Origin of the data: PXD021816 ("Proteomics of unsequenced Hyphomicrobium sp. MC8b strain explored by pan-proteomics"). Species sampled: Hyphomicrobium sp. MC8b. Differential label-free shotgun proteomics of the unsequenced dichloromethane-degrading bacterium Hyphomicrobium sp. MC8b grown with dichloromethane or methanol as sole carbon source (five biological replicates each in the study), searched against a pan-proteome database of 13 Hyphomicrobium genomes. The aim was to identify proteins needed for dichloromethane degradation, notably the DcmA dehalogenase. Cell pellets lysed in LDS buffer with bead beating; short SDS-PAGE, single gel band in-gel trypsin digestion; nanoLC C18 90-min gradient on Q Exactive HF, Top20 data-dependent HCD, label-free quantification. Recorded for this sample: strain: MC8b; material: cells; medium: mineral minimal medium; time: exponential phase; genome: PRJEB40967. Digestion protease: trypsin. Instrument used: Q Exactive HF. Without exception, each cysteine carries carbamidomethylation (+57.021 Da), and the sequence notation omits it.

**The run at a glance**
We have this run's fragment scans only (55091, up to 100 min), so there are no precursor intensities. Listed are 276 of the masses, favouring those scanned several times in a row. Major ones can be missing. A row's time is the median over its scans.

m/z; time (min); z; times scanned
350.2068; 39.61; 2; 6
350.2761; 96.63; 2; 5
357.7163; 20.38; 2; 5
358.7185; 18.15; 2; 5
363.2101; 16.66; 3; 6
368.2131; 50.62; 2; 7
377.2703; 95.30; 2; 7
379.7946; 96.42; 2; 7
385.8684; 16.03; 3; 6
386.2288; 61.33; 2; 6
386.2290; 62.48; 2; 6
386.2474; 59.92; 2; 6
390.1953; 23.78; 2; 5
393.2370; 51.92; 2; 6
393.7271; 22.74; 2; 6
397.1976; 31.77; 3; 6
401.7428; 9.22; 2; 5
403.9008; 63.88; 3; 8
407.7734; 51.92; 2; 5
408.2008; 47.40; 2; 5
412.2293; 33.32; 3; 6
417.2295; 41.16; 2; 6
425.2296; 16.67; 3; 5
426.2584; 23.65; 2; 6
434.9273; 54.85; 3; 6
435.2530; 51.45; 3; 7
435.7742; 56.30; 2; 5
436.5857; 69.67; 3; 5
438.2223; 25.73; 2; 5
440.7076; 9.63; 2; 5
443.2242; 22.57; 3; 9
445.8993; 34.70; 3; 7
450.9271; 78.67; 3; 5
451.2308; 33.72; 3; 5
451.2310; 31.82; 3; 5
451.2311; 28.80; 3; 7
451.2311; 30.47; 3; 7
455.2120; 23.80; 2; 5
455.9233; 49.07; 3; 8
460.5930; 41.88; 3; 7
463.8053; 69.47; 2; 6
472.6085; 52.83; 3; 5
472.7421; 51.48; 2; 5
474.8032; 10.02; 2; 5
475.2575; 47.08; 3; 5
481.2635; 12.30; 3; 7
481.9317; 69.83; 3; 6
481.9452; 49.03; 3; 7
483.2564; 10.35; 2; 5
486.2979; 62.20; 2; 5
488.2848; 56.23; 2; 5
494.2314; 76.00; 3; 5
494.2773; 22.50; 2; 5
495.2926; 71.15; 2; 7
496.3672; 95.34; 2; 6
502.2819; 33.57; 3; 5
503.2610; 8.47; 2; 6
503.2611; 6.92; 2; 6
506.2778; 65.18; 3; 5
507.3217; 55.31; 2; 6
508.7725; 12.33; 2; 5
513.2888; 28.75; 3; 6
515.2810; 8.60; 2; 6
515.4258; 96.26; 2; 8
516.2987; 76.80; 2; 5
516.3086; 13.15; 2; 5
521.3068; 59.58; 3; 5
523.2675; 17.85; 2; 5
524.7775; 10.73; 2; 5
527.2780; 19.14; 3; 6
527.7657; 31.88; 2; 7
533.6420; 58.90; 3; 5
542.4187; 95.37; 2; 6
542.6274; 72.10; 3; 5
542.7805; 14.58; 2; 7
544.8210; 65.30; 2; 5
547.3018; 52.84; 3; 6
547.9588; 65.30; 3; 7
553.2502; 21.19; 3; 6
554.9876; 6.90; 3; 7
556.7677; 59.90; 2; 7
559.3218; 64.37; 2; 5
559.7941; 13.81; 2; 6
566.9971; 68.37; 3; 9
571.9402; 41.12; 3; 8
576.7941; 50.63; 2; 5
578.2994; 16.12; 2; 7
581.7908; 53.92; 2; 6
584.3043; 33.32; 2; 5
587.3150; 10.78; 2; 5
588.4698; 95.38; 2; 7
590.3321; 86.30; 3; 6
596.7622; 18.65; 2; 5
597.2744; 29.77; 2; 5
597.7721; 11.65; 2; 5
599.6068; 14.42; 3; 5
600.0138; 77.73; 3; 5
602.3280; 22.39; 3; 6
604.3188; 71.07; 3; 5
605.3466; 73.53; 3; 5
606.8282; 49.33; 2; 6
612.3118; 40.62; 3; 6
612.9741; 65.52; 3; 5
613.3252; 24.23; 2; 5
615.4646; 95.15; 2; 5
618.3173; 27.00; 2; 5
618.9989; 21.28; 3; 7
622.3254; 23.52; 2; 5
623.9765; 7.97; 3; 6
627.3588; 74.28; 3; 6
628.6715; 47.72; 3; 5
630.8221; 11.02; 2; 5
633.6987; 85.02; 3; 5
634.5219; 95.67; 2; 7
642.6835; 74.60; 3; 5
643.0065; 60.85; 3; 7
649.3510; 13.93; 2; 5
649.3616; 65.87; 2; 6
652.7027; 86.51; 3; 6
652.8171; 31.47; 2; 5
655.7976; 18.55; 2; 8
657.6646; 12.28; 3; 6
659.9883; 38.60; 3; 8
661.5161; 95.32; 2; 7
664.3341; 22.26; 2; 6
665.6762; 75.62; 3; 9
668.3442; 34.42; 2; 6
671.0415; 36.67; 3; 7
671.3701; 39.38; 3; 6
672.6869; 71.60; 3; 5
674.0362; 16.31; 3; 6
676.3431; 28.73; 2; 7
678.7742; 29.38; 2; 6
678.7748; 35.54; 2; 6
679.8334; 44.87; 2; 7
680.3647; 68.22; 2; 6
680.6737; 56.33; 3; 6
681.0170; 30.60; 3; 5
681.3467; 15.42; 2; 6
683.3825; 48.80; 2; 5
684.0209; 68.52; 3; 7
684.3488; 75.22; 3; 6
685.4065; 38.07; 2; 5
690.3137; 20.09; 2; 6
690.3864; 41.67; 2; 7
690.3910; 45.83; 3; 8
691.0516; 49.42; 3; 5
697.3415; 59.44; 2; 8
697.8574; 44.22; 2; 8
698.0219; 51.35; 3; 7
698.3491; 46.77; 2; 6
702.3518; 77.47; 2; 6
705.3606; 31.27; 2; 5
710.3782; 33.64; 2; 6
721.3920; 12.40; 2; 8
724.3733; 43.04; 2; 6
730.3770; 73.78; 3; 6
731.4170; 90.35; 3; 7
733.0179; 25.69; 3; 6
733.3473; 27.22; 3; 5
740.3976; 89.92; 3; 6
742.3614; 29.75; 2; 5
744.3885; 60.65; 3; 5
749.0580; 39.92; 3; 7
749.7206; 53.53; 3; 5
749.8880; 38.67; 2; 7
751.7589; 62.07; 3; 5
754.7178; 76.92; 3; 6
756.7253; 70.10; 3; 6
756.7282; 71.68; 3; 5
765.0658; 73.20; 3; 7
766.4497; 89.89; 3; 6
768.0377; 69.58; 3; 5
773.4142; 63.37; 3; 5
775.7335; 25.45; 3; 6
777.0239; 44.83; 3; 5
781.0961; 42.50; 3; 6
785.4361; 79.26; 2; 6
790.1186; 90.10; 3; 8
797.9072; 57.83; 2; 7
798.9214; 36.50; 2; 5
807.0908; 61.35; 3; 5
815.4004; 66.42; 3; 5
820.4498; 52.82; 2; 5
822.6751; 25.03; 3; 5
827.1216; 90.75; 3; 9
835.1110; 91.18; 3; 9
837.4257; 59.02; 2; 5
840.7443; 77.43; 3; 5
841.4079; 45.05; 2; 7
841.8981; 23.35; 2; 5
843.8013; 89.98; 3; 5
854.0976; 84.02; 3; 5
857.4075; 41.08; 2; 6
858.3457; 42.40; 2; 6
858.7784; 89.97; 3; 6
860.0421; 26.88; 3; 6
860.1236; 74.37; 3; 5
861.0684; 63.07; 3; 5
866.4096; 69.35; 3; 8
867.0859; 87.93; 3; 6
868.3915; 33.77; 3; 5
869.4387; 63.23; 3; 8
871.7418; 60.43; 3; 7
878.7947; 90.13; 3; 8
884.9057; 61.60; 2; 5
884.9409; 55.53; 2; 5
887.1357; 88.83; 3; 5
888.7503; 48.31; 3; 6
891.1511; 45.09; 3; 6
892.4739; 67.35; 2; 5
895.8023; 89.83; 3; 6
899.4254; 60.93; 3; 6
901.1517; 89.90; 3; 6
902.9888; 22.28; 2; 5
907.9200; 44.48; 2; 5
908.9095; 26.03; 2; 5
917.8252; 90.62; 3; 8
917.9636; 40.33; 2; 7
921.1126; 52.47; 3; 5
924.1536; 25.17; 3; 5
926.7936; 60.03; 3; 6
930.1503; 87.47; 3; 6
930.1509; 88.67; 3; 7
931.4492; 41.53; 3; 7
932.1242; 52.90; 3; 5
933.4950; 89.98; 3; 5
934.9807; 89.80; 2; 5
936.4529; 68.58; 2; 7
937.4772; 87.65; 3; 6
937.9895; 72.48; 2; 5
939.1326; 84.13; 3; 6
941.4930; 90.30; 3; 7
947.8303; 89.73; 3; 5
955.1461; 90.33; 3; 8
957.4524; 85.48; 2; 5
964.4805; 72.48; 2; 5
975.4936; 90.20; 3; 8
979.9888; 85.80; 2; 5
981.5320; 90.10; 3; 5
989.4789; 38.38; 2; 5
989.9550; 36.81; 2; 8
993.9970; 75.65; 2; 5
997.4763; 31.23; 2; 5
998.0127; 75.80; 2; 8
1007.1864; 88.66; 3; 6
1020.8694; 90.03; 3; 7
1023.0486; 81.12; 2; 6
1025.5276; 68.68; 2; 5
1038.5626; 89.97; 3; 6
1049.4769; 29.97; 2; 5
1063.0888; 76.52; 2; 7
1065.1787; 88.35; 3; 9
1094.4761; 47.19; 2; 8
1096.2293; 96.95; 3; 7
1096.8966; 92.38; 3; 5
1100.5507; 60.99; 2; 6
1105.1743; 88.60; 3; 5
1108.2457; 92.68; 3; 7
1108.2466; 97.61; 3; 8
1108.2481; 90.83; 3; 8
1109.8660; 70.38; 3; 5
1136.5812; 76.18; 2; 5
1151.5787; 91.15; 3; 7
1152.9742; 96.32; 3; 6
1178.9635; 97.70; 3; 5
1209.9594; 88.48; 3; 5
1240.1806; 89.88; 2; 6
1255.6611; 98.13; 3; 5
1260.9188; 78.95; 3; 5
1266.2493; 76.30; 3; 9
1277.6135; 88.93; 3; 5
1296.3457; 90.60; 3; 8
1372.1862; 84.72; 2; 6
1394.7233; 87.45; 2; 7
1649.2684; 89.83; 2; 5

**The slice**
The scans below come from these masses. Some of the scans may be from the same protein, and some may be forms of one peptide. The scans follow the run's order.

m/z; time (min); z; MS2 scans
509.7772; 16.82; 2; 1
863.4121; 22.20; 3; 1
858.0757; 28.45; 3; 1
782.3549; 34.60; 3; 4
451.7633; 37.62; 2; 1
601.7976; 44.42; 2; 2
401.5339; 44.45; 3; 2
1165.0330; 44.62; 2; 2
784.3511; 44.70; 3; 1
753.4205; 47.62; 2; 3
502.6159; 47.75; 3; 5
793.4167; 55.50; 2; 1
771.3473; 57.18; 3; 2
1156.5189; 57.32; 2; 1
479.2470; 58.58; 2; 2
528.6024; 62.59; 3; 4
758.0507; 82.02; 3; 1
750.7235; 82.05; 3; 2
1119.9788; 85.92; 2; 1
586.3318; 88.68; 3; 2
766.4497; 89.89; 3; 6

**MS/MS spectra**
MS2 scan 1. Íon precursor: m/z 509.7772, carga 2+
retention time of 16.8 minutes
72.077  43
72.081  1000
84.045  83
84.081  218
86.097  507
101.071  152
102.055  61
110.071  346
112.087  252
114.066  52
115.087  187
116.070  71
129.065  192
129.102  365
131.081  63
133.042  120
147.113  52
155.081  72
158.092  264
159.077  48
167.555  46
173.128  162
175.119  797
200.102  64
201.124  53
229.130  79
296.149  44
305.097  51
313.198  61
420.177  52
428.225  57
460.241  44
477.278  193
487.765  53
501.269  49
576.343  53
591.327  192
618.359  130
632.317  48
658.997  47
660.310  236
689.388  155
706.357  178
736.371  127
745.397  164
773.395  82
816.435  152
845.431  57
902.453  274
Sequences that fit:
#1 VGRDTMLAR | 0.99
Protein: Cu+-exporting ATPase (SAMN04488557_1570, A0A1I7NCS9, Hyphomicrobium facile)
Annotated peaks:
mz,ion
175.12,y(1)
591.33,y(5)
706.36,y(6)
460.24,y(8)++
313.20,b(3)
428.23,b(4)
660.31,b(6)
773.40,b(7)
158.09,y(1)-NH3
229.13,y(2)-NH3
845.43,y(7)-NH3
902.45,y(8)-NH3
129.10,a(2)
632.32,a(6)
745.40,a(7)
72.08,imm. V
86.10,imm. L/I
112.09,imm. R-NH3

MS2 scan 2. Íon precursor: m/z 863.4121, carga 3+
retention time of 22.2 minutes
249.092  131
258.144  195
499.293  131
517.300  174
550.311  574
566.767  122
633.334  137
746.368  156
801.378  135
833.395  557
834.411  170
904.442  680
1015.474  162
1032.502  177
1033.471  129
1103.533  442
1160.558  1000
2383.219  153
Sequences that fit:
#1 IKQGHPMDASTM(+15.99)IGAQASNDQLEK with an M+2 precursor | 0.30
#2 IKQ(+0.98)GHPM(+15.99)DASTMIGAQASNDQLEK with an M+1 precursor | 0.25
#3 IKQGHPM(+15.99)DASTMIGAQASNDQLEK with an M+2 precursor | 0.25
Protein: Aldehyde dehydrogenase (SAMN04488557_0394, A0A1I7MV16, Hyphomicrobium facile), if the peptide is right
Annotated peaks for the leading candidate:
mz,ion
517.30,y(4)
746.37,y(6)
833.40,y(7)
904.44,y(8)
1032.50,y(9)
1103.53,y(10)
1160.56,y(11)
258.14,y(2)-H2O
499.29,y(4)-H2O
1015.47,y(9)-NH3
249.09,int(TM(+15.99))

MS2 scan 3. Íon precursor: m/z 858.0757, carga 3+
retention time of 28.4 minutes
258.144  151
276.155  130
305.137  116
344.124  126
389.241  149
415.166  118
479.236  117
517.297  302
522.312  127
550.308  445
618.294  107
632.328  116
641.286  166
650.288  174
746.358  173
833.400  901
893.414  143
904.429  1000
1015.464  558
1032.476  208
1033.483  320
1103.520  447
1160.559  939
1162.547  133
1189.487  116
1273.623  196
Sequences that fit:
#1 IKQ(+0.98)GHPMDASTMIGAQASNDQLEK with an M+1 precursor | 0.60
#2 IKQGHPMDASTMIGAQASNDQLEK with an M+2 precursor | 0.30
Protein: Aldehyde dehydrogenase (SAMN04488557_0394, A0A1I7MV16, Hyphomicrobium facile)
Annotated peaks for the leading candidate:
mz,ion
276.16,y(2)
389.24,y(3)
517.30,y(4)
632.33,y(5)
746.36,y(6)
833.40,y(7)
904.43,y(8)
1032.48,y(9)
1103.52,y(10)
1160.56,y(11)
1273.62,y(12)
258.14,y(2)-H2O
1015.46,y(9)-NH3
641.29,b(12)-NH3++
344.12,int(PMD)
415.17,int(PMDA)
1033.48,y(9) 13C

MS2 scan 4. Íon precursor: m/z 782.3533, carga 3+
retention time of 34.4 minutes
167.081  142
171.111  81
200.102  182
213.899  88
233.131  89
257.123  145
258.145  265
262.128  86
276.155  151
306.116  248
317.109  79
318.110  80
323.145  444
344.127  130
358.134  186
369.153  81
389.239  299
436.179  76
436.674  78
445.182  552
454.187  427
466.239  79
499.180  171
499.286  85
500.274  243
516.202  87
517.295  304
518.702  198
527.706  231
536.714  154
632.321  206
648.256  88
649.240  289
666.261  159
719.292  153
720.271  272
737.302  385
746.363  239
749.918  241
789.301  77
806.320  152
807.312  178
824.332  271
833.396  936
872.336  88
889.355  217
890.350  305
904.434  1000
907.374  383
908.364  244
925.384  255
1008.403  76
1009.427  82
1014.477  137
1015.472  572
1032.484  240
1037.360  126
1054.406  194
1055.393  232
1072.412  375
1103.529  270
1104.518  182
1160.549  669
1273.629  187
Sequences that fit:
#1 QGHPMDASTM(+15.99)IGAQASNDQLEK | 0.99
Protein: Aldehyde dehydrogenase (SAMN04488557_0394, A0A1I7MV16, Hyphomicrobium facile)
Annotated peaks:
mz,ion
276.16,y(2)
389.24,y(3)
517.30,y(4)
632.32,y(5)
746.36,y(6)
833.40,y(7)
904.43,y(8)
1032.48,y(9)
1103.53,y(10)
1160.55,y(11)
1273.63,y(12)
323.15,b(3)
666.26,b(6)
737.30,b(7)
369.15,b(7)++
824.33,b(8)
925.38,b(9)
1072.41,b(10)
536.71,b(10)++
258.15,y(2)-H2O
499.29,y(4)-H2O
500.27,y(4)-NH3
1014.48,y(9)-H2O
1015.47,y(9)-NH3
306.12,b(3)-NH3
648.26,b(6)-H2O
649.24,b(6)-NH3
719.29,b(7)-H2O
720.27,b(7)-NH3
806.32,b(8)-H2O
807.31,b(8)-NH3
907.37,b(9)-H2O
454.19,b(9)-H2O++
1054.41,b(10)-H2O
1055.39,b(10)-NH3
527.71,b(10)-H2O++
171.11,int(IG)
200.10,int(AQ)
257.12,int(GAQ)
317.11,int(SND)
318.11,int(MDA)
344.13,int(PMD)
358.13,int(NDQ)

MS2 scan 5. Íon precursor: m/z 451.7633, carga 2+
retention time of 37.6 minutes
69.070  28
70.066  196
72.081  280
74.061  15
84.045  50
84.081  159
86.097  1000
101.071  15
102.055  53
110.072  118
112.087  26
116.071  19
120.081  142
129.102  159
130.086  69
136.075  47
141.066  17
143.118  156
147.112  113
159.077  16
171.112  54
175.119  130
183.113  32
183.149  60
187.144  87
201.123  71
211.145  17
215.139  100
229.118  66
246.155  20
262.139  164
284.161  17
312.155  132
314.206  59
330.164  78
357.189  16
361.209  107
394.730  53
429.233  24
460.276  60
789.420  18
Sequences that fit:
#1 IDTLVVDK | 0.99
Protein: Cu+-exporting ATPase (SAMN04488557_1570, A0A1I7NCS9, Hyphomicrobium facile)
Annotated peaks:
mz,ion
147.11,y(1)
262.14,y(2)
361.21,y(3)
460.28,y(4)
229.12,b(2)
330.16,b(3)
129.10,y(1)-H2O
130.09,y(1)-NH3
312.16,b(3)-H2O
201.12,a(2)
187.14,int(TL-CO)
215.14,int(TL)
314.21,int(TLV)
429.23,int(DTLV)
72.08,imm. V
74.06,imm. T
84.08,imm. K-NH3
86.10,imm. L/I

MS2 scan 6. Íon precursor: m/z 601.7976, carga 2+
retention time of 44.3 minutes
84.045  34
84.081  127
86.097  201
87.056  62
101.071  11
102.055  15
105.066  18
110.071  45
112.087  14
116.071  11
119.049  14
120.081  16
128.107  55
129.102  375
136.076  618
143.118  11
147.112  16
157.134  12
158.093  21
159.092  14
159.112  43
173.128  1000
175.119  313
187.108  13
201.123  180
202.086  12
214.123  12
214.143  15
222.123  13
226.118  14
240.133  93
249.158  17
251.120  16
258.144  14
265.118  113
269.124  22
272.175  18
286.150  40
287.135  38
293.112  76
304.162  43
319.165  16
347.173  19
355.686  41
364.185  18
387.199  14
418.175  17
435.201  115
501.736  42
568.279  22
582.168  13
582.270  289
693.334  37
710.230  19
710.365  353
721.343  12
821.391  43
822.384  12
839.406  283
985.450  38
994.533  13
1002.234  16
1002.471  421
Sequences that fit:
#1 SIYEKFMER | 0.99
Protein: Aldehyde dehydrogenase (SAMN04488557_0394, A0A1I7MV16, Hyphomicrobium facile)
Annotated peaks:
mz,ion
175.12,y(1)
304.16,y(2)
435.20,y(3)
582.27,y(4)
710.37,y(5)
355.69,y(5)++
839.41,y(6)
1002.47,y(7)
501.74,y(7)++
201.12,b(2)
364.19,b(3)
158.09,y(1)-NH3
286.15,y(2)-H2O
287.14,y(2)-NH3
418.18,y(3)-NH3
693.33,y(5)-NH3
347.17,y(5)-NH3++
821.39,y(6)-H2O
822.38,y(6)-NH3
985.45,y(7)-NH3
173.13,a(2)
240.13,int(EK-H2O)
258.14,int(EK)
265.12,int(YE-CO)
293.11,int(YE)
568.28,int(YEKF)
84.05,imm. E-H2O
84.08,imm. K-NH3
86.10,imm. L/I
102.06,imm. E
112.09,imm. R-NH3
120.08,imm. F
136.08,imm. Y

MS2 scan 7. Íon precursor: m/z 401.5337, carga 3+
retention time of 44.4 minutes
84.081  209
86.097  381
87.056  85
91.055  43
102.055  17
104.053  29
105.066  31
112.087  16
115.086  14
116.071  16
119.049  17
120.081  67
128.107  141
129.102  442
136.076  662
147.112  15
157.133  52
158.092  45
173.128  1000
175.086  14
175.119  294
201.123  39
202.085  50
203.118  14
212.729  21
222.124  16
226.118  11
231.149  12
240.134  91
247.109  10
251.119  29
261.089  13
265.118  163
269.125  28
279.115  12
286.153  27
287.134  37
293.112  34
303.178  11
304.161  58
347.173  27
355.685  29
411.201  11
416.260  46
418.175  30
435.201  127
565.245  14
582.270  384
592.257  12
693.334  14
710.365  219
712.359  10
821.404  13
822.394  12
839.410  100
Same neutral mass as scan 6, at another charge and at about the same time. Shared peaks include that scan's b(2), y(1), y(2), y(3), y(4), y(5), y(5)++ and y(6).
Sequences that fit:
#1 SIYEKFMER | 0.99
Protein: Aldehyde dehydrogenase (SAMN04488557_0394, A0A1I7MV16, Hyphomicrobium facile)
Annotated peaks:
mz,ion
175.12,y(1)
304.16,y(2)
435.20,y(3)
582.27,y(4)
710.37,y(5)
355.69,y(5)++
839.41,y(6)
201.12,b(2)
158.09,y(1)-NH3
286.15,y(2)-H2O
287.13,y(2)-NH3
418.18,y(3)-NH3
565.25,y(4)-NH3
693.33,y(5)-NH3
347.17,y(5)-NH3++
821.40,y(6)-H2O
411.20,y(6)-H2O++
173.13,a(2)
251.12,int(FM-CO)
261.09,int(ME)
265.12,int(YE-CO)
279.12,int(FM)
293.11,int(YE)
84.08,imm. K-NH3
86.10,imm. L/I
102.06,imm. E
104.05,imm. M
112.09,imm. R-NH3
120.08,imm. F
136.08,imm. Y

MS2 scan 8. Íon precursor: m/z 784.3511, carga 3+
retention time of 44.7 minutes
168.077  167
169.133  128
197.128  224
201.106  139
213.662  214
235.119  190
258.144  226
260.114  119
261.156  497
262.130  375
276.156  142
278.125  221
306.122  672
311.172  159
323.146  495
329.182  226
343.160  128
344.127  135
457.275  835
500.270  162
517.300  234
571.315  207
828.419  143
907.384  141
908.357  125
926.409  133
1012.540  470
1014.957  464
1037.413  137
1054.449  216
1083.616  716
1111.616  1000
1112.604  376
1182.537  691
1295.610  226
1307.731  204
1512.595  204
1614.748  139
Sequences that fit:
#1 QGHPMDASTMIGAQASNDQLEK plus a sodium ion in place of a proton (+21.982 Da), site not determined | 0.40
Protein: Aldehyde dehydrogenase (SAMN04488557_0394, A0A1I7MV16, Hyphomicrobium facile), if the peptide is right
Annotated peaks:
mz,ion
276.16,y(2)
517.30,y(4)
926.41,y(8)
1182.54,y(11)
1295.61,y(12)
1614.75,y(15)
1014.96,y(19)++
323.15,b(3)
258.14,y(2)-H2O
500.27,y(4)-NH3
168.08,b(2)-H2O
306.12,b(3)-NH3
907.38,b(9)-H2O
908.36,b(9)-NH3
344.13,int(PMD)

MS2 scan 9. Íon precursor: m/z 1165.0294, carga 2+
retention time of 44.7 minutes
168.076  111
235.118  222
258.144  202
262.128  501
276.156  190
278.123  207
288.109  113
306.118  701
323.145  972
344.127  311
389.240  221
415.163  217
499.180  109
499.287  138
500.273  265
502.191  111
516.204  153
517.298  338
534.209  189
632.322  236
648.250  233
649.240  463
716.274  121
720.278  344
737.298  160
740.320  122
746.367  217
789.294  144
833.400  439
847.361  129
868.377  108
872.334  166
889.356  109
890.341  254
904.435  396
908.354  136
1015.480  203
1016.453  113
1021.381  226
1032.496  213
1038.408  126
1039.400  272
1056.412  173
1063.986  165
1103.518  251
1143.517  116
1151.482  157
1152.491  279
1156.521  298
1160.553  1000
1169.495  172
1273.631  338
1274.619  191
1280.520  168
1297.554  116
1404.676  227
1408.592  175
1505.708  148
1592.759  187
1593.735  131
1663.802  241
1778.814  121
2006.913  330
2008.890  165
Compared with scan 4, the neutral mass is about 15.99 Da lighter. The peaks in common include that scan's y(5), y(6), y(7), y(8), y(9), y(10), y(11) and y(12). Shifted by that mass: that scan's b(10) to 1056.41.
Sequences that fit:
#1 QGHPMDASTMIGAQASNDQLEK | 0.99
Protein: Aldehyde dehydrogenase (SAMN04488557_0394, A0A1I7MV16, Hyphomicrobium facile)
Annotated peaks:
mz,ion
276.16,y(2)
389.24,y(3)
517.30,y(4)
632.32,y(5)
746.37,y(6)
833.40,y(7)
904.44,y(8)
1032.50,y(9)
1103.52,y(10)
1160.55,y(11)
1273.63,y(12)
1404.68,y(13)
1505.71,y(14)
1592.76,y(15)
1663.80,y(16)
1778.81,y(17)
2006.91,y(19)
323.15,b(3)
737.30,b(7)
1056.41,b(10)
1169.50,b(11)
1297.55,b(13)
258.14,y(2)-H2O
499.29,y(4)-H2O
500.27,y(4)-NH3
1015.48,y(9)-NH3
1143.52,y(11)-NH3
1063.99,y(20)-NH3++
168.08,b(2)-H2O
306.12,b(3)-NH3
534.21,b(5)-NH3
648.25,b(6)-H2O
649.24,b(6)-NH3
720.28,b(7)-NH3
908.35,b(9)-NH3
1038.41,b(10)-H2O
1039.40,b(10)-NH3
1151.48,b(11)-H2O
1152.49,b(11)-NH3
1280.52,b(13)-NH3
1408.59,b(14)-NH3
740.32,b(15)-NH3++
1156.52,parent-NH3++
235.12,int(HP)
344.13,int(PMD)
415.16,int(PMDA)

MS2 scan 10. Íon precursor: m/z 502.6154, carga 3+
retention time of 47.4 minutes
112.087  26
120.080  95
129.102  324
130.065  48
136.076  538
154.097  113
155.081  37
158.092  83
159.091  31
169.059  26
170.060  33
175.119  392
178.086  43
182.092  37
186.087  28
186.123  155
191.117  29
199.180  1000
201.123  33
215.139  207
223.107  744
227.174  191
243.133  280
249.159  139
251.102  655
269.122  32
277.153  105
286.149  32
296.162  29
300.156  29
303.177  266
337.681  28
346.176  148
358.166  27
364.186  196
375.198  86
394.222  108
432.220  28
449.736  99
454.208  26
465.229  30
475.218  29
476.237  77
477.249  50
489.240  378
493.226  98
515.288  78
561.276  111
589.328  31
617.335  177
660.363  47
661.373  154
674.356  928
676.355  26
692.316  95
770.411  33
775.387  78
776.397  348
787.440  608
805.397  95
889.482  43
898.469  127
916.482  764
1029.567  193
Sequences that fit:
#1 ILSYIEIGKGEGAR | 0.99
Protein: Aldehyde dehydrogenase (SAMN04488557_0394, A0A1I7MV16, Hyphomicrobium facile)
Annotated peaks:
mz,ion
175.12,y(1)
303.18,y(3)
432.22,y(4)
489.24,y(5)
617.34,y(6)
674.36,y(7)
337.68,y(7)++
787.44,y(8)
394.22,y(8)++
916.48,y(9)
1029.57,y(10)
515.29,y(10)++
227.17,b(2)
158.09,y(1)-NH3
286.15,y(3)-NH3
770.41,y(8)-NH3
898.47,y(9)-H2O
449.74,y(9)-H2O++
199.18,a(2)
186.12,int(GK)
201.12,int(LS)
215.14,int(IE-CO)
223.11,int(SY-CO)
243.13,int(IE)
249.16,int(YI-CO)
251.10,int(SY)
277.15,int(YI)
300.16,int(EIG)
346.18,int(LSY-H2O)
364.19,int(LSY)
493.23,int(SYIE)
112.09,imm. R-NH3
136.08,imm. Y

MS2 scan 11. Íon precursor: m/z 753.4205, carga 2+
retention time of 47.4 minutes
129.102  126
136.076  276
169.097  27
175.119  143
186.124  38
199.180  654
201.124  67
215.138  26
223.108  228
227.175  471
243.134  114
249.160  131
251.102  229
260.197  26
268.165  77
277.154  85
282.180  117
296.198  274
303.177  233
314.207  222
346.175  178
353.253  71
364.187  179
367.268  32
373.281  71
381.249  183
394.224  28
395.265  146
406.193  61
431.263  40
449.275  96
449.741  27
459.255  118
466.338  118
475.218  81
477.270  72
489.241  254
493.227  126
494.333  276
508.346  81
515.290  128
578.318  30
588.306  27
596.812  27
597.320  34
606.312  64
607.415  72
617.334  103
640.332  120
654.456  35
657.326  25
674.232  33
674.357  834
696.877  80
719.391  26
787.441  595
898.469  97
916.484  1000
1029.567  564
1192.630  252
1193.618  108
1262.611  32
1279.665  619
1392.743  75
The same neutral mass as scan 10, at another charge and at about the same time. Shared peaks include scan 10's y(5), y(6), y(7), y(8), y(8)++, y(9), y(10) and y(10)++.
Sequences that fit:
#1 ILSYIEIGKGEGAR | 0.99
Protein: Aldehyde dehydrogenase (SAMN04488557_0394, A0A1I7MV16, Hyphomicrobium facile)
Annotated peaks:
mz,ion
175.12,y(1)
303.18,y(3)
489.24,y(5)
617.33,y(6)
674.36,y(7)
787.44,y(8)
394.22,y(8)++
916.48,y(9)
1029.57,y(10)
515.29,y(10)++
1192.63,y(11)
1279.67,y(12)
640.33,y(12)++
1392.74,y(13)
696.88,y(13)++
227.18,b(2)
314.21,b(3)
477.27,b(4)
719.39,b(6)
657.33,y(7)-NH3
898.47,y(9)-H2O
449.74,y(9)-H2O++
588.31,y(11)-NH3++
296.20,b(3)-H2O
459.26,b(4)-H2O
199.18,a(2)
449.28,a(4)
186.12,int(GK)
201.12,int(LS)
215.14,int(IE-CO)
223.11,int(SY-CO)
243.13,int(IE)
249.16,int(YI-CO)
251.10,int(SY)
277.15,int(YI)
346.18,int(LSY-H2O)
364.19,int(LSY)
493.23,int(SYIE)
136.08,imm. Y

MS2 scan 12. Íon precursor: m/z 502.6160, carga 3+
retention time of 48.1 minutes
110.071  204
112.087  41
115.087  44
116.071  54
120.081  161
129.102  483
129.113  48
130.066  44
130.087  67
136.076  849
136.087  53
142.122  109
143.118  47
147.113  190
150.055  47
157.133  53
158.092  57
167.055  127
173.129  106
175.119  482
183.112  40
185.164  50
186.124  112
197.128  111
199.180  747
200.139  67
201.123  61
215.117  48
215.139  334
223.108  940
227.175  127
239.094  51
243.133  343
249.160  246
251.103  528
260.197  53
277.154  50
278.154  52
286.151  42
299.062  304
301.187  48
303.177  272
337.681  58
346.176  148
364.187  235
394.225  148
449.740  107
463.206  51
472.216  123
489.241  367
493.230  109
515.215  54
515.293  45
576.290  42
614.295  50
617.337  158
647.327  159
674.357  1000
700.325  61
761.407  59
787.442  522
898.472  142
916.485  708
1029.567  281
The same neutral mass as scan 11, in a different charge state. Recurring here: scan 11's y(5), y(6), y(7), y(8), y(8)++, y(9), y(10) and y(10)++.
Sequences that fit:
#1 ILSYIEIGKGEGAR | 0.99
Protein: Aldehyde dehydrogenase (SAMN04488557_0394, A0A1I7MV16, Hyphomicrobium facile)
Annotated peaks:
mz,ion
175.12,y(1)
303.18,y(3)
489.24,y(5)
617.34,y(6)
674.36,y(7)
337.68,y(7)++
787.44,y(8)
394.23,y(8)++
916.49,y(9)
1029.57,y(10)
515.29,y(10)++
227.18,b(2)
158.09,y(1)-NH3
286.15,y(3)-NH3
472.22,y(5)-NH3
898.47,y(9)-H2O
449.74,y(9)-H2O++
199.18,a(2)
173.13,int(LS-CO)
183.11,int(LS-H2O)
186.12,int(GK)
201.12,int(LS)
215.14,int(IE-CO)
223.11,int(SY-CO)
243.13,int(IE)
249.16,int(YI-CO)
251.10,int(SY)
277.15,int(YI)
346.18,int(LSY-H2O)
364.19,int(LSY)
493.23,int(SYIE)
112.09,imm. R-NH3
129.11,imm. R
136.08,imm. Y

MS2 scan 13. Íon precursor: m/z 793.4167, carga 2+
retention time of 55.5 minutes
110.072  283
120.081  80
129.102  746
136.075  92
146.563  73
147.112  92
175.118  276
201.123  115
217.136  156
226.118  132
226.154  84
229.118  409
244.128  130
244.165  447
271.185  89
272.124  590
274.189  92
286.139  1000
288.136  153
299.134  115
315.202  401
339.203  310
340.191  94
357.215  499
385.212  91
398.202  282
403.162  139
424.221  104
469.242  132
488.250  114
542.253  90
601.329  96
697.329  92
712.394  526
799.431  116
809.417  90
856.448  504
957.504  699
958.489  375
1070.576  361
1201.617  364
Sequences that fit: no reliable match

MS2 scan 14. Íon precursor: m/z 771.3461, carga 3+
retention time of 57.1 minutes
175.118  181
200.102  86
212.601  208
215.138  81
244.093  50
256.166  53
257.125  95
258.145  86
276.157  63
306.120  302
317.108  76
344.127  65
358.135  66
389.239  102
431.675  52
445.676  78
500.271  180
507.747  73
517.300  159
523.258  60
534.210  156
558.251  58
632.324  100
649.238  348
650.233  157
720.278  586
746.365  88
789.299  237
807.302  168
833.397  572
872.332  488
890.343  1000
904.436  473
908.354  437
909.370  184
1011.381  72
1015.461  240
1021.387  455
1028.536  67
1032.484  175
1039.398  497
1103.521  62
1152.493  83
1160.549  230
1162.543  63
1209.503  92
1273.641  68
Against scan 9, the neutral mass is about 17.03 Da lighter. The peaks in common include that scan's y(5), y(6), y(7), y(8), y(9), y(10), y(11) and y(12). Shifted by that mass: that scan's b(3) to 306.12, b(7) to 720.28, b(10) to 1039.40, b(11) to 1152.49.
Sequences that fit:
#1 (-17.03)-QGHPMDASTMIGAQASNDQLEK | 0.99
Protein: Aldehyde dehydrogenase (SAMN04488557_0394, A0A1I7MV16, Hyphomicrobium facile)
Annotated peaks:
mz,ion
276.16,y(2)
389.24,y(3)
517.30,y(4)
632.32,y(5)
746.37,y(6)
833.40,y(7)
904.44,y(8)
1032.48,y(9)
1103.52,y(10)
1160.55,y(11)
1273.64,y(12)
306.12,b(3)
534.21,b(5)
649.24,b(6)
720.28,b(7)
807.30,b(8)
908.35,b(9)
1039.40,b(10)
1152.49,b(11)
1209.50,b(12)
258.15,y(2)-H2O
500.27,y(4)-NH3
1015.46,y(9)-NH3
507.75,y(9)-H2O++
789.30,b(8)-H2O
890.34,b(9)-H2O
445.68,b(9)-H2O++
1021.39,b(10)-H2O
200.10,int(AQ)
244.09,int(DQ)
257.13,int(GAQ)
317.11,int(SND)
344.13,int(PMD)
358.14,int(NDQ)

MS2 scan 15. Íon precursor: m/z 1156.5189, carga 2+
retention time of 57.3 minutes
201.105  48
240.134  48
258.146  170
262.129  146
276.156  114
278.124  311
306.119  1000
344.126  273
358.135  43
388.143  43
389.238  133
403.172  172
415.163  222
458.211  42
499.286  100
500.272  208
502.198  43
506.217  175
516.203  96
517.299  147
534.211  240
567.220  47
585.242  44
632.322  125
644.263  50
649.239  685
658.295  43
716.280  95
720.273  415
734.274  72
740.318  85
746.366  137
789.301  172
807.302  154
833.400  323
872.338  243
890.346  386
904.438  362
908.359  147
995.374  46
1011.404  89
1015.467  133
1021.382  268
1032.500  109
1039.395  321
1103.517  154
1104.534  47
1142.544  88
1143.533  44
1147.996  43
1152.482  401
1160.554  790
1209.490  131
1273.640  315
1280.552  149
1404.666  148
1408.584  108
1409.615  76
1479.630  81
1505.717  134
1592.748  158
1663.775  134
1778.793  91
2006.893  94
The same neutral mass as scan 14, at another charge and at about the same time. The peaks in common include scan 14's y(5), y(6), y(7), y(8), y(9), y(10), y(11) and y(12).
Sequences that fit:
#1 (-17.03)-QGHPMDASTMIGAQASNDQLEK | 0.99
Protein: Aldehyde dehydrogenase (SAMN04488557_0394, A0A1I7MV16, Hyphomicrobium facile)
Annotated peaks:
mz,ion
276.16,y(2)
389.24,y(3)
517.30,y(4)
632.32,y(5)
746.37,y(6)
833.40,y(7)
904.44,y(8)
1032.50,y(9)
1103.52,y(10)
1160.55,y(11)
1273.64,y(12)
1404.67,y(13)
1505.72,y(14)
1592.75,y(15)
1663.78,y(16)
1778.79,y(17)
2006.89,y(19)
306.12,b(3)
403.17,b(4)
534.21,b(5)
649.24,b(6)
720.27,b(7)
807.30,b(8)
908.36,b(9)
1039.40,b(10)
1152.48,b(11)
1209.49,b(12)
1280.55,b(13)
1408.58,b(14)
1479.63,b(15)
740.32,b(15)++
258.15,y(2)-H2O
499.29,y(4)-H2O
500.27,y(4)-NH3
1015.47,y(9)-NH3
1142.54,y(11)-H2O
1143.53,y(11)-NH3
516.20,b(5)-H2O
789.30,b(8)-H2O
890.35,b(9)-H2O
1021.38,b(10)-H2O
278.12,a(3)
506.22,a(5)
1011.40,a(10)
1148.00,parent-NH3++
344.13,int(PMD)
358.14,int(NDQ)
388.14,int(ASND)
415.16,int(PMDA)
502.20,int(PMDAS)

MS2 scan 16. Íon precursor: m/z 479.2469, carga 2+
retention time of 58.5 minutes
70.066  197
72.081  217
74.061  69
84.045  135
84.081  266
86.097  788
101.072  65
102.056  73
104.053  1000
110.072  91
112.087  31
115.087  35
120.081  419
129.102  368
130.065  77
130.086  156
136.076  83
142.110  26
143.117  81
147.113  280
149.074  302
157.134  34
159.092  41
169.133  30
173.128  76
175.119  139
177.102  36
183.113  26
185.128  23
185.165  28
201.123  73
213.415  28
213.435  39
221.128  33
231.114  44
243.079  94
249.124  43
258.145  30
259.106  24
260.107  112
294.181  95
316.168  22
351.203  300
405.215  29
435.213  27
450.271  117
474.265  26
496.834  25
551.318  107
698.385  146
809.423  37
Sequences that fit:
#1 MQFTVGFK | 0.99
Protein: Uncharacterized protein (SAMN04488557_3810, A0A1I7NVP4, Hyphomicrobium facile)
Annotated peaks:
mz,ion
147.11,y(1)
294.18,y(2)
351.20,y(3)
450.27,y(4)
551.32,y(5)
698.39,y(6)
260.11,b(2)
129.10,y(1)-H2O
130.09,y(1)-NH3
809.42,y(7)-NH3
405.22,y(7)-NH3++
243.08,b(2)-NH3
173.13,int(TV-CO)
183.11,int(TV-H2O)
201.12,int(TV)
221.13,int(FT-CO)
231.11,int(FT-H2O)
249.12,int(FT)
258.15,int(TVG)
72.08,imm. V
74.06,imm. T
84.05,imm. Q-NH3
84.08,imm. K-NH3
101.07,imm. Q
104.05,imm. M
120.08,imm. F

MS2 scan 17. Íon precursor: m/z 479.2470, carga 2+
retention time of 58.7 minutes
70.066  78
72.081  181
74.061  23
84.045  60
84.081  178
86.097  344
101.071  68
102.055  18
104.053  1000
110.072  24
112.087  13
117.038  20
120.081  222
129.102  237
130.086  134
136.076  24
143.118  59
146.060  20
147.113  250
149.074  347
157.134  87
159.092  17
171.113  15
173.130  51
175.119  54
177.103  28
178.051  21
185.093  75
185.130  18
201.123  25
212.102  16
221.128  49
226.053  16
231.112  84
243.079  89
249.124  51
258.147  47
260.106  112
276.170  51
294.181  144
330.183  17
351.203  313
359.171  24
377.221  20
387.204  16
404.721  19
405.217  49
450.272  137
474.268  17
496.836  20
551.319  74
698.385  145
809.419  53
The same precursor as scan 16 and at about the same time. Shared peaks include scan 16's b(2), y(1), y(2), y(3), y(4), y(5) and y(6).
Sequences that fit:
#1 MQFTVGFK | 0.99
Protein: Uncharacterized protein (SAMN04488557_3810, A0A1I7NVP4, Hyphomicrobium facile)
Annotated peaks:
mz,ion
147.11,y(1)
294.18,y(2)
351.20,y(3)
450.27,y(4)
551.32,y(5)
698.39,y(6)
260.11,b(2)
129.10,y(1)-H2O
130.09,y(1)-NH3
276.17,y(2)-H2O
809.42,y(7)-NH3
404.72,y(7)-H2O++
405.22,y(7)-NH3++
243.08,b(2)-NH3
173.13,int(TV-CO)
201.12,int(TV)
221.13,int(FT-CO)
231.11,int(FT-H2O)
249.12,int(FT)
258.15,int(TVG)
72.08,imm. V
74.06,imm. T
84.05,imm. Q-NH3
84.08,imm. K-NH3
101.07,imm. Q
104.05,imm. M
120.08,imm. F

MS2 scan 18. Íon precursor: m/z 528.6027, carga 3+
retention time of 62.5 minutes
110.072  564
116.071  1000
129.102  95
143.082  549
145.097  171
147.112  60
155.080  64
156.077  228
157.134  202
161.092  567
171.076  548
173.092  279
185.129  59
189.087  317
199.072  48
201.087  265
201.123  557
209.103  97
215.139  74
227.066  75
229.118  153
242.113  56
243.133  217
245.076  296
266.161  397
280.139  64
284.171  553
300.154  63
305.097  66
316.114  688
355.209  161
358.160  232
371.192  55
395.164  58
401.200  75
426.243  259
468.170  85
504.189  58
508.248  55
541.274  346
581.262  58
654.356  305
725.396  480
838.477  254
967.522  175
Sequences that fit:
#1 STAEDIELALDAAHK | 0.99
Protein: Aldehyde dehydrogenase (SAMN04488557_0394, A0A1I7MV16, Hyphomicrobium facile)
Annotated peaks:
mz,ion
147.11,y(1)
284.17,y(2)
355.21,y(3)
426.24,y(4)
541.27,y(5)
654.36,y(6)
725.40,y(7)
838.48,y(8)
967.52,y(9)
189.09,b(2)
504.19,b(5)
129.10,y(1)-H2O
266.16,y(2)-H2O
171.08,b(2)-H2O
242.11,b(3)-H2O
161.09,a(2)
143.08,int(AA)
145.10,int(TA-CO)
155.08,int(TA-H2O)
157.13,int(LA-CO)
173.09,int(TA)
185.13,int(LA)
201.09,int(AE)
201.12,int(DI-CO)
209.10,int(AH)
215.14,int(IE-CO)
227.07,int(ED-H2O)
229.12,int(DI)
243.13,int(IE)
245.08,int(ED)
280.14,int(AAH)
300.15,int(ALD)
316.11,int(AED)
358.16,int(EDI)
371.19,int(ALDA)
110.07,imm. H

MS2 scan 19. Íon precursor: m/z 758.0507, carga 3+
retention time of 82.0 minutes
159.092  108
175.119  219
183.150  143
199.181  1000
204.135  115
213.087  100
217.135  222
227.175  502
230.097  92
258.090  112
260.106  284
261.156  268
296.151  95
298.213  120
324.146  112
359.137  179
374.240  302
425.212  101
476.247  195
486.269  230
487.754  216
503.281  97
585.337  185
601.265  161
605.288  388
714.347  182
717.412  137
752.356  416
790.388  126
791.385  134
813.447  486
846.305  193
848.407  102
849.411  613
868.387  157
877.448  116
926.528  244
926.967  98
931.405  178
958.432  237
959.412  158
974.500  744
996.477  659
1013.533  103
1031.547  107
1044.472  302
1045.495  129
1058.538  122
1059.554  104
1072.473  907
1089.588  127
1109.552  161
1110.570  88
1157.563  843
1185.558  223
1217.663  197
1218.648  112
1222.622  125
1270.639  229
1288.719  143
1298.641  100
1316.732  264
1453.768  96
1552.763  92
Sequences that fit:
#1 LIMQYASENIIPCTLELGGK with a sodium ion in place of a proton (+21.982 Da) (unlocalised) | 0.90
Protein: Aldehyde dehydrogenase (SAMN04488557_0394, A0A1I7MV16, Hyphomicrobium facile)
Annotated peaks:
mz,ion
204.14,y(2)
261.16,y(3)
374.24,y(4)
503.28,y(5)
717.41,y(7)
877.45,y(8)
974.50,y(9)
487.75,y(9)++
1552.76,y(14)
227.18,b(2)
486.27,b(4)
958.43,b(8)
1072.47,b(9)
1185.56,b(10)
1298.64,b(11)
790.39,b(7)-NH3
199.18,a(2)
1157.56,a(10)
1270.64,a(11)
359.14,int(PCT)
601.27,int(PCTLE)
714.35,int(PCTLEL)

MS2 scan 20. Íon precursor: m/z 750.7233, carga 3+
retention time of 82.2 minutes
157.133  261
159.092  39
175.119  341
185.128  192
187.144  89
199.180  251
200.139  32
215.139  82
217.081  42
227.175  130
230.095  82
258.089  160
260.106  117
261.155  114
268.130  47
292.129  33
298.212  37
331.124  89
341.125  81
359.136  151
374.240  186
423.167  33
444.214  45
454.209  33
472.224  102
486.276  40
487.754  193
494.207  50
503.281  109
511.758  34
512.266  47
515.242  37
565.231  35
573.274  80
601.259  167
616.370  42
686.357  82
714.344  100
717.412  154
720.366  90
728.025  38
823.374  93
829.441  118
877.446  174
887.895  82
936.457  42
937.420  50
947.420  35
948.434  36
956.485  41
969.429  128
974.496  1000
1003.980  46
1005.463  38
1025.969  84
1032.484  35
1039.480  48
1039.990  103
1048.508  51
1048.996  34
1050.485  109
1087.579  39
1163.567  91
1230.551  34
Compared with scan 19, this peptide measures about 21.98 Da lighter. The peaks in common include scan 19's b(4), y(3), y(4), y(5), y(7), y(8), y(9) and y(9)++. Moved by the same mass: that scan's b(8) to 936.46, b(9) to 1050.49, b(10) to 1163.57.
Sequences that fit:
#1 LIMQYASENIIPCTLELGGK | 0.99
Protein: Aldehyde dehydrogenase (SAMN04488557_0394, A0A1I7MV16, Hyphomicrobium facile)
Annotated peaks:
mz,ion
261.16,y(3)
374.24,y(4)
503.28,y(5)
616.37,y(6)
717.41,y(7)
877.45,y(8)
974.50,y(9)
487.75,y(9)++
1087.58,y(10)
227.18,b(2)
486.28,b(4)
720.37,b(6)
936.46,b(8)
1050.49,b(9)
1163.57,b(10)
956.49,y(9)-H2O
1003.98,y(18)-NH3++
1032.48,b(9)-H2O
199.18,a(2)
187.14,int(TL-CO)
215.14,int(TL)
217.08,int(SE)
230.10,int(PC-CO)
258.09,int(PC)
260.11,int(MQ)
292.13,int(QY)
331.12,int(SEN)
341.13,int(PCT-H2O)
359.14,int(PCT)
423.17,int(MQY)
472.22,int(IPCT)
494.21,int(MQYA)
714.34,int(PCTLEL)

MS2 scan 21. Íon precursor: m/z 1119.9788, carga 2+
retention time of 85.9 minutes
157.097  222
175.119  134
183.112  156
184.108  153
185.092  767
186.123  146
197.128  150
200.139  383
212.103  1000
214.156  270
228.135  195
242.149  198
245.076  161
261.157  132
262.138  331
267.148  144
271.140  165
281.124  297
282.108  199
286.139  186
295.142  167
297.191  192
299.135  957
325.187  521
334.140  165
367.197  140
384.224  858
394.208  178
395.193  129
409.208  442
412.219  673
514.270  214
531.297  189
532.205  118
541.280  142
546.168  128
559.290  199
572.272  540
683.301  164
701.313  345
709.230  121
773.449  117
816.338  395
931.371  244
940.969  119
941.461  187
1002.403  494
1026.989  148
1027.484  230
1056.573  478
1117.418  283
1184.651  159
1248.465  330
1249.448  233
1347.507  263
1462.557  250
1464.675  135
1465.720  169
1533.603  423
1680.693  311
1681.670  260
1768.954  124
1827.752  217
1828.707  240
Sequences that fit:
#1 SPNIFFADVMDADDEYFDK | 0.99
Protein: Aldehyde dehydrogenase (SAMN04488557_0394, A0A1I7MV16, Hyphomicrobium facile)
Annotated peaks:
mz,ion
262.14,y(2)
409.21,y(3)
572.27,y(4)
701.31,y(5)
816.34,y(6)
931.37,y(7)
1002.40,y(8)
1117.42,y(9)
1248.47,y(10)
1462.56,y(12)
1533.60,y(13)
1680.69,y(14)
1827.75,y(15)
185.09,b(2)
299.14,b(3)
412.22,b(4)
559.29,b(5)
683.30,y(5)-H2O
281.12,b(3)-H2O
282.11,b(3)-NH3
394.21,b(4)-H2O
395.19,b(4)-NH3
541.28,b(5)-H2O
157.10,a(2)
271.14,a(3)
384.22,a(4)
184.11,int(PN-CO)
200.14,int(NI-CO)
212.10,int(PN)
228.14,int(NI)
245.08,int(DE)
261.16,int(IF)
267.15,int(FF-CO)
286.14,int(ADV)
295.14,int(FF)
325.19,int(PNI)
334.14,int(FAD)

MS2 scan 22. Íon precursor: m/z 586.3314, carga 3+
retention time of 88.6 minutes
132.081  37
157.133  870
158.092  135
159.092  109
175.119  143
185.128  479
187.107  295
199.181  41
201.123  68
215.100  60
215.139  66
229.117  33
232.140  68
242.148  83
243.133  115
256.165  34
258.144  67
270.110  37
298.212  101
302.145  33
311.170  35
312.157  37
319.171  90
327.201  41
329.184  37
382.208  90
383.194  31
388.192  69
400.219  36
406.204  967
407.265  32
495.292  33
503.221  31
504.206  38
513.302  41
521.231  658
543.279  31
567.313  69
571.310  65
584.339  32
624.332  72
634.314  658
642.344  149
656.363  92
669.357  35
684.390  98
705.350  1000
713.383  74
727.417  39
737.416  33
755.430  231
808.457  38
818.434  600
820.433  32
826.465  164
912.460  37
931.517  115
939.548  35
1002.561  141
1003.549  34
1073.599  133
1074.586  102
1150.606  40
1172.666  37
Sequences that fit: unidentified

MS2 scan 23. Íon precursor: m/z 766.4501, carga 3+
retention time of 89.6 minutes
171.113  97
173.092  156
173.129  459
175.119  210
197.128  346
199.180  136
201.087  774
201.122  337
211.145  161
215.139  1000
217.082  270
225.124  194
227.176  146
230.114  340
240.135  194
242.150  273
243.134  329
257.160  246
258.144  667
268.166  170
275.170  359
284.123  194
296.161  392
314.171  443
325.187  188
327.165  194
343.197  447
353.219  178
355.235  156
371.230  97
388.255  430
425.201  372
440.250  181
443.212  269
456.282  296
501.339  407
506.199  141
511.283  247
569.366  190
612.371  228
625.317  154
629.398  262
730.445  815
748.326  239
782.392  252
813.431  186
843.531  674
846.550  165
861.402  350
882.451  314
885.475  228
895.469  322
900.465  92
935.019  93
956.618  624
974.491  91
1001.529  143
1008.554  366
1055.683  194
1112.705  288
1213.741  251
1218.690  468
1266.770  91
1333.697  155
Sequences that fit:
#1 EIAELSGLSLATGVILTQLLQK | 0.99
Protein: Uncharacterized protein (SAMN04488557_1104, A0A1I7N2E6, Hyphomicrobium facile)
Annotated peaks:
mz,ion
275.17,y(2)
388.26,y(3)
501.34,y(4)
629.40,y(5)
730.45,y(6)
843.53,y(7)
956.62,y(8)
1055.68,y(9)
1112.71,y(10)
1213.74,y(11)
243.13,b(2)
314.17,b(3)
443.21,b(4)
813.43,b(8)
900.47,b(9)
257.16,y(2)-H2O
258.14,y(2)-NH3
371.23,y(3)-NH3
612.37,y(5)-NH3
1266.77,y(12)-H2O
225.12,b(2)-H2O
296.16,b(3)-H2O
425.20,b(4)-H2O
625.32,b(6)-H2O
882.45,b(9)-H2O
215.14,a(2)
171.11,int(GL)
173.09,int(AT)
173.13,int(LS-CO)
199.18,int(IL-CO)
201.09,int(AE)
201.12,int(LS)
227.18,int(IL)
230.11,int(TQ)
242.15,int(QL)
325.19,int(LTQ-H2O)
343.20,int(LTQ)
355.24,int(QLL)
456.28,int(ILTQ)

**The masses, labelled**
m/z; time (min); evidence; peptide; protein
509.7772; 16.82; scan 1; VGRDTMLAR; Cu+-exporting ATPase (A0A1I7NCS9)
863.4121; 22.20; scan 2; IKQGHPMDASTM(+15.99)IGAQASNDQLEK with an M+2 precursor (only a guess); Aldehyde dehydrogenase (A0A1I7MV16), if the peptide is right
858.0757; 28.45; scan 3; IKQ(+0.98)GHPMDASTMIGAQASNDQLEK with an M+1 precursor (uncertain); Aldehyde dehydrogenase (A0A1I7MV16)
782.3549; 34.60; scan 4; QGHPMDASTM(+15.99)IGAQASNDQLEK; Aldehyde dehydrogenase (A0A1I7MV16)
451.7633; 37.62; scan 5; IDTLVVDK; Cu+-exporting ATPase (A0A1I7NCS9)
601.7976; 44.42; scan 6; SIYEKFMER; Aldehyde dehydrogenase (A0A1I7MV16)
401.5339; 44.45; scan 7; SIYEKFMER; Aldehyde dehydrogenase (A0A1I7MV16)
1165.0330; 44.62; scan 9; QGHPMDASTMIGAQASNDQLEK; Aldehyde dehydrogenase (A0A1I7MV16)
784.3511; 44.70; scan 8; QGHPMDASTMIGAQASNDQLEK and a sodium ion in place of a proton (+21.982 Da), position not fixed by the fragments (only a guess); Aldehyde dehydrogenase (A0A1I7MV16), if the peptide is right
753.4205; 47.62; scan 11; ILSYIEIGKGEGAR; Aldehyde dehydrogenase (A0A1I7MV16)
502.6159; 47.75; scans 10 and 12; ILSYIEIGKGEGAR; Aldehyde dehydrogenase (A0A1I7MV16)
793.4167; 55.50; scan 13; unknown; -
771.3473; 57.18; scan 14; (-17.03)-QGHPMDASTMIGAQASNDQLEK; Aldehyde dehydrogenase (A0A1I7MV16)
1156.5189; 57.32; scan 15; (-17.03)-QGHPMDASTMIGAQASNDQLEK; Aldehyde dehydrogenase (A0A1I7MV16)
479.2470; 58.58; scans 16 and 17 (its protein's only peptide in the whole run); MQFTVGFK; Uncharacterized protein (A0A1I7NVP4) (rests on one peptide)
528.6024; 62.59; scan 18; STAEDIELALDAAHK; Aldehyde dehydrogenase (A0A1I7MV16)
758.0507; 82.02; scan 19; LIMQYASENIIPCTLELGGK, carrying a sodium ion in place of a proton (+21.982 Da) at an undetermined site; Aldehyde dehydrogenase (A0A1I7MV16)
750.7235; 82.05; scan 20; LIMQYASENIIPCTLELGGK; Aldehyde dehydrogenase (A0A1I7MV16)
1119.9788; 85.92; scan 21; SPNIFFADVMDADDEYFDK; Aldehyde dehydrogenase (A0A1I7MV16)
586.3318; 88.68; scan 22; unknown; -
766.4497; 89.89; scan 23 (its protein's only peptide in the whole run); EIAELSGLSLATGVILTQLLQK; Uncharacterized protein (A0A1I7N2E6) (rests on one peptide)

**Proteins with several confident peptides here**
- Scans 1 and 5: 2 peptides of Cu+-exporting ATPase (SAMN04488557_1570, A0A1I7NCS9, Hyphomicrobium facile). These scans cover residues 365-373 and 476-483 of its 794 residues.
- Scans 3, 4, 6, 7, 9, 10, 11, 12, 14, 15, 18, 19, 20 and 21: 7 peptides of Aldehyde dehydrogenase (SAMN04488557_0394, A0A1I7MV16, Hyphomicrobium facile). These scans cover residues 53-67, 247-285, 312-320 and 328-365 of its 506 residues. Scans 2 and 8 may belong here too.